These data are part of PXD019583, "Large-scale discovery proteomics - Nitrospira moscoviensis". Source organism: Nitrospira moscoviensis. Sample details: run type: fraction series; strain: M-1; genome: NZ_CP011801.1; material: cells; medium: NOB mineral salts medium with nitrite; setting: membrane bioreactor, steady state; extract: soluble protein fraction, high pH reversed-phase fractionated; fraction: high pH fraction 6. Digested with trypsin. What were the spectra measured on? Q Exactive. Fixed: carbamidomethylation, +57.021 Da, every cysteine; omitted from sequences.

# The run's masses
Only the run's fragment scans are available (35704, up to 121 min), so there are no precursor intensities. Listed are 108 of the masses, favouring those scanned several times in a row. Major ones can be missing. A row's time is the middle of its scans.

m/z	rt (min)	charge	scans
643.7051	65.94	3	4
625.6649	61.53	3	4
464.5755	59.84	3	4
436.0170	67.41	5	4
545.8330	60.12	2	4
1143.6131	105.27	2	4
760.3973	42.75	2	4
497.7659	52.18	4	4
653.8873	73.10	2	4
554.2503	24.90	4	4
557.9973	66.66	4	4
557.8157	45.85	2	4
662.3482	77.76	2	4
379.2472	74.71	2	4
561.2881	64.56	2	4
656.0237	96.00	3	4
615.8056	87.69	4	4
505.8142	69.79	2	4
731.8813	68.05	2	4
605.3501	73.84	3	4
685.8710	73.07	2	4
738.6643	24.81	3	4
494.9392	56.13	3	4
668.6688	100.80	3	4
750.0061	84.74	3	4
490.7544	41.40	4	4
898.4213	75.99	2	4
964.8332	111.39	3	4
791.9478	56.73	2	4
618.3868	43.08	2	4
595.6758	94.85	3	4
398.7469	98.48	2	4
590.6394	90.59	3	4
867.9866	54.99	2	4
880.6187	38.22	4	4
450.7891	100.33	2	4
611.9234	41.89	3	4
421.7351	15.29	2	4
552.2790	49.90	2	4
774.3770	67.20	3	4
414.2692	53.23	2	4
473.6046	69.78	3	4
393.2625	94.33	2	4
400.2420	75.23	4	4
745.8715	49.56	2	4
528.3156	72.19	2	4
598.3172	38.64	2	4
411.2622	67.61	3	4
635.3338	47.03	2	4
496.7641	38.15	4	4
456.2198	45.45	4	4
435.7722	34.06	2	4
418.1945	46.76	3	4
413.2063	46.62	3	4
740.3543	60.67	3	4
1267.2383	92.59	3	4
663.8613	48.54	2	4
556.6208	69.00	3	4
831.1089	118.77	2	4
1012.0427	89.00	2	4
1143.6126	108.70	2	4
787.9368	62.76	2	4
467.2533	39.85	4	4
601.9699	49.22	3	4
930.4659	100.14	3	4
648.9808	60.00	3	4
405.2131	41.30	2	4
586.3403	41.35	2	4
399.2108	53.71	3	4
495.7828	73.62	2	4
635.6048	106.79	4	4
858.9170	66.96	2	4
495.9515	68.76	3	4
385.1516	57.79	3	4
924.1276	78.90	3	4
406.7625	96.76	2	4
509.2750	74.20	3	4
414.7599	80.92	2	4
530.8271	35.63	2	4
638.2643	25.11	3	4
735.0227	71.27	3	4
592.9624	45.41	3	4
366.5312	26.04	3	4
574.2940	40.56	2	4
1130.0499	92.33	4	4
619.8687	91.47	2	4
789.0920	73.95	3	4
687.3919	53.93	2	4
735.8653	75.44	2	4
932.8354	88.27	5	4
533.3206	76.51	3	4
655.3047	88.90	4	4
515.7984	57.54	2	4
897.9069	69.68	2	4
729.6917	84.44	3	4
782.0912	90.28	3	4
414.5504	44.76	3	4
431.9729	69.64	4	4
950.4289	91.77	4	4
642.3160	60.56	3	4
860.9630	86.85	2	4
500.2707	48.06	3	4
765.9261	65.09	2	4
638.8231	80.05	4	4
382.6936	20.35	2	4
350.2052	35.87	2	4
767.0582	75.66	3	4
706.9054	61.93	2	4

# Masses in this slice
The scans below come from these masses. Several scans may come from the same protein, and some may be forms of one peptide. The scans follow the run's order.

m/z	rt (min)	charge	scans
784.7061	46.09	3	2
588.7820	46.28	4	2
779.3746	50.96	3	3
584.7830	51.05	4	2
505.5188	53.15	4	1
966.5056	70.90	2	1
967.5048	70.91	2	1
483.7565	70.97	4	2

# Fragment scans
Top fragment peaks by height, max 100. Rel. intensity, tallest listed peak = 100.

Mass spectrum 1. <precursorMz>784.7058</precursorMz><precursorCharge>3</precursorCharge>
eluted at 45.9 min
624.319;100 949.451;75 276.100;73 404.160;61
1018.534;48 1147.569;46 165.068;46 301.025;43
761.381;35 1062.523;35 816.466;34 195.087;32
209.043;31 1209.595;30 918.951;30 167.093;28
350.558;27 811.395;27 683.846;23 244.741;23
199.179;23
Peptide matches:
- M(ox)QQLSAGGGPAEFLSTHPGHGTR [90%]
Fragment assignments: GH-CO internal (167.093), GH internal (195.087), b2 (276.100), b3 (404.160), y6 (624.319), y7 (761.381), y9 (949.451), y10 (1062.523), y11 (1209.595)

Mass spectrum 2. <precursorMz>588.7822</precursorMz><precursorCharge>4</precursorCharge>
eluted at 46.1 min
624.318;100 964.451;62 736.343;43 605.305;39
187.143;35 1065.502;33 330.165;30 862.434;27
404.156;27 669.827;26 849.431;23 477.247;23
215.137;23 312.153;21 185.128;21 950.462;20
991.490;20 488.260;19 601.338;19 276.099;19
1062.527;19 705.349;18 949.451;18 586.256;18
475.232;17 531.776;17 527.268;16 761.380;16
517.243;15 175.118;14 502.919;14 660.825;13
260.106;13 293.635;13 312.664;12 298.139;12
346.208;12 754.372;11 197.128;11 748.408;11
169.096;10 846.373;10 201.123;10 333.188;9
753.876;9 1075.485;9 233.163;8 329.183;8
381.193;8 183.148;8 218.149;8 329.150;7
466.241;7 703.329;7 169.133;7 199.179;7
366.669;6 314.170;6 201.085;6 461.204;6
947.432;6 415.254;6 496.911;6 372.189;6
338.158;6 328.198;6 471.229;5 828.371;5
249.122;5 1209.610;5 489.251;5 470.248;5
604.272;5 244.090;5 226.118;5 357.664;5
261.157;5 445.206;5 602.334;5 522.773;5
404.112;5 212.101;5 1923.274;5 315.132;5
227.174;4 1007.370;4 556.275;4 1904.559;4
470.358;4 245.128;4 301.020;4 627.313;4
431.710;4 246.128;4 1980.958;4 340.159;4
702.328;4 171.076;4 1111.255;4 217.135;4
Same neutral mass as scan 1, in a different charge state and at about the same time. The peaks in common include that scan's b2, b3, y6, y7, y9, y10 and y11.
Peptide matches:
- M(ox)QQLSAGGGPAEFLSTHPGHGTR [99%]
Fragment assignments: PA internal (169.096), y1 (175.118), AE internal (201.085), LS internal (201.123), b2-CH4SO (212.101), GPA internal (226.118), FL-CO internal (233.163), FL internal (261.157), b2 (276.099), PAE internal (298.139), y6^2 (312.664), QLS internal (329.183), y3 (333.188), b3-CH4SO (340.159), y7-H2O^2 (372.189), y7^2 (381.193), b3 (404.156), y8^2 (431.710), PAEF internal (445.206), y4 (470.248), y9^2 (475.232), a4 (489.251), y14^3 (502.919), b4 (517.243), y10-H2O^2 (522.773), y5 (527.268), y10^2 (531.776), b5-H2O (586.256), b5 (604.272), y11^2 (605.305), y6 (624.318), y12-H2O^2 (660.825), y12^2 (669.827), y13^2 (705.349), y14^2 (753.876), y14^2 iso1 (754.372), y7 (761.380), b9-H2O (828.371), b9 (846.373), y8 (862.434), y9 (949.451), b11-CH4SO (950.462), y10 (1062.527), y11 (1209.610)
Probably co-isolated: IAENFLNQAR [z=2] - b2 (185.128), b3 (314.170), y4 (488.260), y5 (601.338), y6 (748.408), y8 (991.490)

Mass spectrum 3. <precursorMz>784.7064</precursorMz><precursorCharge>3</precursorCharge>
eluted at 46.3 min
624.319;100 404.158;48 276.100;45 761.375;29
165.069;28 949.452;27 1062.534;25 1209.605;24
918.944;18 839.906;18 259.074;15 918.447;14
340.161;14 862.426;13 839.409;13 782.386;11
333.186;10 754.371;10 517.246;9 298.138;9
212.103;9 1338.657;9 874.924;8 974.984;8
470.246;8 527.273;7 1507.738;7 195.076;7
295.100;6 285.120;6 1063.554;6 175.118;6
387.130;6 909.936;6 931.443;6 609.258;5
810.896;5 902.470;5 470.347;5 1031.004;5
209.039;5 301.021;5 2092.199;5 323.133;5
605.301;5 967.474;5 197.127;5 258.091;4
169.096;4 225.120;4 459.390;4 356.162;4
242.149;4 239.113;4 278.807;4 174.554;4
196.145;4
The same precursor as scan 1 and at about the same time. The peaks in common include scan 1's b2, b3, y6, y7, y9, y10 and y11.
Peptide matches:
- M(ox)QQLSAGGGPAEFLSTHPGHGTR [99%]
Fragment assignments: PA internal (169.096), y1 (175.118), b2-CH4SO (212.103), TH internal (239.113), QL internal (242.149), b2-H2O (258.091), b2-NH3 (259.074), b2 (276.100), PAE internal (298.138), y3 (333.186), b3-CH4SO (340.161), b3-NH3 (387.130), b3 (404.158), y4 (470.246), b4 (517.246), y5 (527.273), y11^2 (605.301), y6 (624.319), y7 (761.375), y15^2 (782.386), y16^2 (810.896), y17^2 (839.409), y17^2 iso1 (839.906), y8 (862.426), y18^2 (874.924), y19-NH3^2 (909.936), y19^2 (918.447), y19^2 iso1 (918.944), y9-H2O (931.443), y9 (949.452), y20^2 (974.984), y10 (1062.534), y11 (1209.605), y12 (1338.657)

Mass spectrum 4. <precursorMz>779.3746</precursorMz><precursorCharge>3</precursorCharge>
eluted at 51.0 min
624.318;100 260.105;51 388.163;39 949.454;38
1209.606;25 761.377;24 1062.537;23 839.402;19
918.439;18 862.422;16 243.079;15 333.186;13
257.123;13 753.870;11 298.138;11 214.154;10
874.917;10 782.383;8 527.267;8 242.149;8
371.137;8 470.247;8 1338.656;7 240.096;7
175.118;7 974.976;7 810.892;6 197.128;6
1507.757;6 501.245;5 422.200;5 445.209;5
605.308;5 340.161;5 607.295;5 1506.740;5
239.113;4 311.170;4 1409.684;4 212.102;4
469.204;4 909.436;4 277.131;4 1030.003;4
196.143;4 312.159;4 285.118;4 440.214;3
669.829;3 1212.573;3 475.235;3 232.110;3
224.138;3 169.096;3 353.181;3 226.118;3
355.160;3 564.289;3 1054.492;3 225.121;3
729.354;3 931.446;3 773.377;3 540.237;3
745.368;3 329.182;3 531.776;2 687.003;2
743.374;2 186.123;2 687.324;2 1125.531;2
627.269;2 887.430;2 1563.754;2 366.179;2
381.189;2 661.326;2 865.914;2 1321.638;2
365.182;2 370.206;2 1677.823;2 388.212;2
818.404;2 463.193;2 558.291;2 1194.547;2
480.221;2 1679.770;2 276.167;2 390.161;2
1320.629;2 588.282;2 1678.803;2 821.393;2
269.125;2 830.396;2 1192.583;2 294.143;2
Compared with scan 1, this peptide measures about 15.99 Da lighter. Shared peaks include that scan's y6, y7, y9, y10 and y11. Shifted by that mass: scan 1's b2 to 260.105, b3 to 388.163.
Peptide matches:
- MQQLSAGGGPAEFLSTHPGHGTR [99%]
Fragment assignments: PA internal (169.096), y1 (175.118), GGP internal (212.102), QL-CO internal (214.154), GPA internal (226.118), a2 (232.110), TH internal (239.113), QL internal (242.149), b2-NH3 (243.079), QQ internal (257.123), b2 (260.105), GGGP internal (269.125), y2 (276.167), PAE internal (298.138), QLS-H2O internal (311.170), QLS internal (329.182), y3 (333.186), GPAE internal (355.160), QQL internal (370.206), b3-NH3 (371.137), y7^2 (381.189), b3 (388.163), PAEF internal (445.209), y4 (470.247), y9^2 (475.235), b4 (501.245), y5 (527.267), y10^2 (531.776), PAEFL internal (558.291), b5 (588.282), y11^2 (605.308), y6-NH3 (607.295), y6 (624.318), y12^2 (669.829), y7-H2O (743.374), y14-NH3^2 (745.368), y14^2 (753.870), y7 (761.377), precursor-H2O^3 (773.377), y15^2 (782.383), y16^2 (810.892), y17-H2O^2 (830.396), y17^2 (839.402), y8 (862.422), y18-H2O^2 (865.914), y18^2 (874.917), y19^2 (918.439), y9-H2O (931.446), y9 (949.454), y20^2 (974.976), y21-H2O^2 (1030.003), y10 (1062.537), y11-NH3 (1192.583), y11 (1209.606), y12-H2O (1320.629), y12-NH3 (1321.638), y12 (1338.656), y13 (1409.684), y14 (1506.740), y15 (1563.754), y17 (1677.823)

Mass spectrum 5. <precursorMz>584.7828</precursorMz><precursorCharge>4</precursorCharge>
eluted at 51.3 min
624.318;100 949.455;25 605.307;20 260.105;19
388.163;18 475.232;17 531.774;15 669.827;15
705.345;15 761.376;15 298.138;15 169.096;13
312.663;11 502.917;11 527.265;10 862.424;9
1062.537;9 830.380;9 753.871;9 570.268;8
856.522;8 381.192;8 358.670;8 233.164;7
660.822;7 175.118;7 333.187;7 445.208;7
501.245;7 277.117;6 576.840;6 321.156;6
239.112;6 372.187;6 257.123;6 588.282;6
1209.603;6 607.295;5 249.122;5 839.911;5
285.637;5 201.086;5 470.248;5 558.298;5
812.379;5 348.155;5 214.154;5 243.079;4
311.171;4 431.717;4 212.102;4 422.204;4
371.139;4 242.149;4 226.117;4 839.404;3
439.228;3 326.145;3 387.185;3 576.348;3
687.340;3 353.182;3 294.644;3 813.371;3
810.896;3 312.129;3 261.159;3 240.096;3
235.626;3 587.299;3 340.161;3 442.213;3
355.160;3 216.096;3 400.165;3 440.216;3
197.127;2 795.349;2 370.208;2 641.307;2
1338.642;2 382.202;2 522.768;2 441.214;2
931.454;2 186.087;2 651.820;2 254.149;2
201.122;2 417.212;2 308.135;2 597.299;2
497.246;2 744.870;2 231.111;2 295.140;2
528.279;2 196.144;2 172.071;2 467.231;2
The same neutral mass as scan 4, in a different charge state and at about the same time. Recurring here: scan 4's y10^2, y11, y11^2, y12, y12^2, y14^2, y16^2 and y17^2.
Peptide matches:
- MQQLSAGGGPAEFLSTHPGHGTR [99%]
Fragment assignments: PA internal (169.096), GGG internal (172.071), y1 (175.118), AGG internal (186.087), AE internal (201.086), LS internal (201.122), GGP internal (212.102), QL-CO internal (214.154), SAG internal (216.096), GPA internal (226.117), FL-CO internal (233.164), y4^2 (235.626), TH internal (239.112), QL internal (242.149), b2-NH3 (243.079), EF-CO internal (249.122), QQ internal (257.123), b2 (260.105), FL internal (261.159), EF internal (277.117), PAE internal (298.138), STH-H2O internal (308.135), y6^2 (312.663), STH internal (326.145), y3 (333.187), AEF internal (348.155), GPAE internal (355.160), QQL internal (370.208), b3-NH3 (371.139), y7-H2O^2 (372.187), y7^2 (381.192), b3 (388.163), y8^2 (431.717), LSTH internal (439.228), PAEF internal (445.208), y4 (470.248), y9^2 (475.232), b4 (501.245), y14^3 (502.917), y10-H2O^2 (522.768), y5 (527.265), y10^2 (531.774), b5-H2O (570.268), b5 (588.282), y11^2 (605.307), y6-NH3 (607.295), y6 (624.318), b6-H2O (641.307), y12-H2O^2 (660.822), y12^2 (669.827), y13^2 (705.345), y14-H2O^2 (744.870), y14^2 (753.871), y7 (761.376), y16^2 (810.896), b9 (830.380), y17^2 (839.404), y17^2 iso1 (839.911), y8 (862.424), y9 (949.455), y10 (1062.537), y11 (1209.603), y12 (1338.642)

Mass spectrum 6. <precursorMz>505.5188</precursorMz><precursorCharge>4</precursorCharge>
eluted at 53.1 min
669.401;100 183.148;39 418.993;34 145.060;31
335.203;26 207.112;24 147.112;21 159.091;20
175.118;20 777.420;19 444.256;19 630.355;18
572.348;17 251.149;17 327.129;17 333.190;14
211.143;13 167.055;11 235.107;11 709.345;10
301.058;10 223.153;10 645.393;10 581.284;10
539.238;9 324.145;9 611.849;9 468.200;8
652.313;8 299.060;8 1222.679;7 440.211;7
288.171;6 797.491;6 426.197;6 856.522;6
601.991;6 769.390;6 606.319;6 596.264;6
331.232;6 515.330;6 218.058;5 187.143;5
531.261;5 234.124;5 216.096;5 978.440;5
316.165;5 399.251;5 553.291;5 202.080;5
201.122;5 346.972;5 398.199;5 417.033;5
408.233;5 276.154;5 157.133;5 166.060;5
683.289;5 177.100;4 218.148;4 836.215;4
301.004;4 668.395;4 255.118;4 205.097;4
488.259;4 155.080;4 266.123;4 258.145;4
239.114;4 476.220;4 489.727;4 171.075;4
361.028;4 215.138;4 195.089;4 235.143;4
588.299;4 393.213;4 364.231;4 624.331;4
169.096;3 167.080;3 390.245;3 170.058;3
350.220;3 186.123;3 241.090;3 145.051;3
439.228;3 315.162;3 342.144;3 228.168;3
Peptide matches:
- SGAGCIHIPNDVKPGGGLLR picked at isotope +1 [90%]
Fragment assignments: b2 (145.060), y1 (175.118), b3 (216.096), PND internal (327.129), y7^2 (335.203), b7^2 (342.144), IHI internal (364.231), y8^2 (399.251), y12^3 (408.233), PNDV internal (426.197), IPND internal (440.211), GCIH internal (468.200), y5 (515.330), y6 (572.348), y12^2 (611.849), y13^2 (668.395), y7 (669.401), b7 (683.289), y8 (797.491), y12 (1222.679)

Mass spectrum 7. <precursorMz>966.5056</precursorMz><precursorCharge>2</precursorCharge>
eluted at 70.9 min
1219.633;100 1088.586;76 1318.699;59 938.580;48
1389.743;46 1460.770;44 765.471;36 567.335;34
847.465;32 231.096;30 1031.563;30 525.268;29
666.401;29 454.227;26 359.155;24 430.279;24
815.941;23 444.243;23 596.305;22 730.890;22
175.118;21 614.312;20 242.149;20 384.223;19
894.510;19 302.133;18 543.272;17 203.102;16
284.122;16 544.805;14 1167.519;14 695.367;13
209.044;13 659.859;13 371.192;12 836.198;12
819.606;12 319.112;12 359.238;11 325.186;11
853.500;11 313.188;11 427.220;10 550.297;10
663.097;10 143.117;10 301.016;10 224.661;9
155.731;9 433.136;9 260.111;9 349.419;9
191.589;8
Peptide matches:
- TEAGLAAVMGHEVVHALAR [98%]
Fragment assignments: y1 (175.118), a2 (203.102), b2 (231.096), AGL internal (242.149), b3-H2O (284.122), b3 (302.133), AGLA internal (313.188), b4 (359.155), y3 (359.238), EAGL internal (371.192), y4 (430.279), b5-H2O (454.227), b6-H2O (525.268), b6 (543.272), y10^2 (544.805), y5 (567.335), b7-H2O (596.305), b7 (614.312), y12^2 (659.859), y6 (666.401), y13^2 (695.367), y14^2 (730.890), y7 (765.471), y16^2 (815.941), y8 (894.510), y9 (1031.563), y10 (1088.586), y11 (1219.633), y12 (1318.699), y13 (1389.743), y14 (1460.770)

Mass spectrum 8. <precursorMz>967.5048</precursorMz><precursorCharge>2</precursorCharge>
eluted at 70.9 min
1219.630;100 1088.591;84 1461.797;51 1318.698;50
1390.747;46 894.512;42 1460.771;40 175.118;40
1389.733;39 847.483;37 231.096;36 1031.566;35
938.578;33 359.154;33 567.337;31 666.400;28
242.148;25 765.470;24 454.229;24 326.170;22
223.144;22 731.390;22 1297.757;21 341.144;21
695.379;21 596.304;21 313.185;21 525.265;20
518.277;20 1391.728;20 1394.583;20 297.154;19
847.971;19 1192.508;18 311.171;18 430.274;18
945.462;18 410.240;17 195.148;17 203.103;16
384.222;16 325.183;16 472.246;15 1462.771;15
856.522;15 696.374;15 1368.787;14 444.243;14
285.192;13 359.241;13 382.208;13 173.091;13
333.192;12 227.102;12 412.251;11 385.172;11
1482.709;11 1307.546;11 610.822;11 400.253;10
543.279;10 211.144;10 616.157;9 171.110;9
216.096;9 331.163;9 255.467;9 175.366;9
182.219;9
Peptide matches:
- TEAGLAAVMGHEVVHALAR picked at isotope +2 [99%]
Fragment assignments: GL internal (171.110), y1 (175.118), a2 (203.103), b2 (231.096), AGL internal (242.148), AGLA internal (313.185), b4-H2O (341.144), b4 (359.154), y3 (359.241), y4 (430.274), b5-H2O (454.229), b6-H2O (525.265), b6 (543.279), y5 (567.337), b7-H2O (596.304), y6 (666.400), y7 (765.470), y8 (894.512), y9 (1031.566), y10 (1088.591), y11 (1219.630), y12 (1318.698), y13 (1389.733), y13 iso1 (1390.747), y14 (1460.771)

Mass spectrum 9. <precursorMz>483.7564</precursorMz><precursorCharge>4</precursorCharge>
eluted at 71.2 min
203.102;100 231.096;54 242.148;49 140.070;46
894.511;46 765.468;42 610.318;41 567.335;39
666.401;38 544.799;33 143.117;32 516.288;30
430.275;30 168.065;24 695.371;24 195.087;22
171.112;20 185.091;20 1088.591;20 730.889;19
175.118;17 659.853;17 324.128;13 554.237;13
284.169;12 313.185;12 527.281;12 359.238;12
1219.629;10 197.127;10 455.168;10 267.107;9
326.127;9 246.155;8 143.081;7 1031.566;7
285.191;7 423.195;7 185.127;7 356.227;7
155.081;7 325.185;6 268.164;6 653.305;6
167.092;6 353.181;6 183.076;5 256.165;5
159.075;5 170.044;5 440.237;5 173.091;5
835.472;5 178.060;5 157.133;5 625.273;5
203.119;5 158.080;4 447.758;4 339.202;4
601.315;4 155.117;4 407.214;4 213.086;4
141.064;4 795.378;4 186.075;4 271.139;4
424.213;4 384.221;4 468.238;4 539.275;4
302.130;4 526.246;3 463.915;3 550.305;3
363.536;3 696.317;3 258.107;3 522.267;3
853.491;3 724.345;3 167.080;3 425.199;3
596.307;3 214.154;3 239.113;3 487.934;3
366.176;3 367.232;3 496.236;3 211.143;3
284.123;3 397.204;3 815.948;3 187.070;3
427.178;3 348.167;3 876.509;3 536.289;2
The same neutral mass as scan 7, in a different charge state and at about the same time. Shared peaks include scan 7's y9, y10, y10^2, y11, y12^2, y13^2, y14^2 and y16^2.
Peptide matches:
- TEAGLAAVMGHEVVHALAR [99%]
Fragment assignments: AA internal (143.081), GL-CO internal (143.117), LA-CO internal (157.133), GH-CO internal (167.092), GL internal (171.112), y1 (175.118), LA internal (185.127), GH internal (195.087), a2 (203.102), b2-H2O (213.086), b2 (231.096), HE-CO internal (239.113), AGL internal (242.148), y2 (246.155), LAA internal (256.165), EAG internal (258.107), HE internal (267.107), b3-H2O (284.123), y5^2 (284.169), b3 (302.130), AGLA internal (313.185), GHE internal (324.128), MGH internal (326.127), HEV-H2O internal (348.167), y3 (359.238), y10^3 (363.536), HEV internal (366.176), y11^3 (407.214), GHEV internal (423.195), y4 (430.275), y12^3 (440.237), y8^2 (447.758), MGHE internal (455.168), y13^3 (463.915), y9^2 (516.288), y10-NH3^2 (536.289), y10^2 (544.799), y5-NH3 (550.305), y5 (567.335), b7-H2O (596.307), y11-H2O^2 (601.315), y11^2 (610.318), y12^2 (659.853), y6 (666.401), y13^2 (695.371), y14^2 (730.889), y7 (765.468), y16^2 (815.948), y8 (894.511), y9 (1031.566), y10 (1088.591), y11 (1219.629)

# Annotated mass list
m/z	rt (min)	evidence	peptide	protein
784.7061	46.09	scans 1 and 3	M(ox)QQLSAGGGPAEFLSTHPGHGTR	Putative Peptidase M48, Ste24p (A0A0K2G8I6)
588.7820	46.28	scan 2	M(ox)QQLSAGGGPAEFLSTHPGHGTR	Putative Peptidase M48, Ste24p (A0A0K2G8I6)
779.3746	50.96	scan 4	MQQLSAGGGPAEFLSTHPGHGTR	Putative Peptidase M48, Ste24p (A0A0K2G8I6)
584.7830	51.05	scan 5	MQQLSAGGGPAEFLSTHPGHGTR	Putative Peptidase M48, Ste24p (A0A0K2G8I6)
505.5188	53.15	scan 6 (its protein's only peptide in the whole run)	SGAGCIHIPNDVKPGGGLLR picked at isotope +1	Phosphohistidine phosphatase SixA (A0A0K2GC44) (rests on one peptide)
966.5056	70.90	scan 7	TEAGLAAVMGHEVVHALAR	Putative Peptidase M48, Ste24p (A0A0K2G8I6)
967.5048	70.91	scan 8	TEAGLAAVMGHEVVHALAR picked at isotope +2	Putative Peptidase M48, Ste24p (A0A0K2G8I6)
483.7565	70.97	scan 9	TEAGLAAVMGHEVVHALAR	Putative Peptidase M48, Ste24p (A0A0K2G8I6)

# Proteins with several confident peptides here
- Scans 1, 2, 3, 4, 5, 7, 8 and 9: 2 peptides of Putative Peptidase M48, Ste24p (NITMOv2_0851, A0A0K2G8I6). These scans cover residues 132-150 and 235-257 of its 289 residues.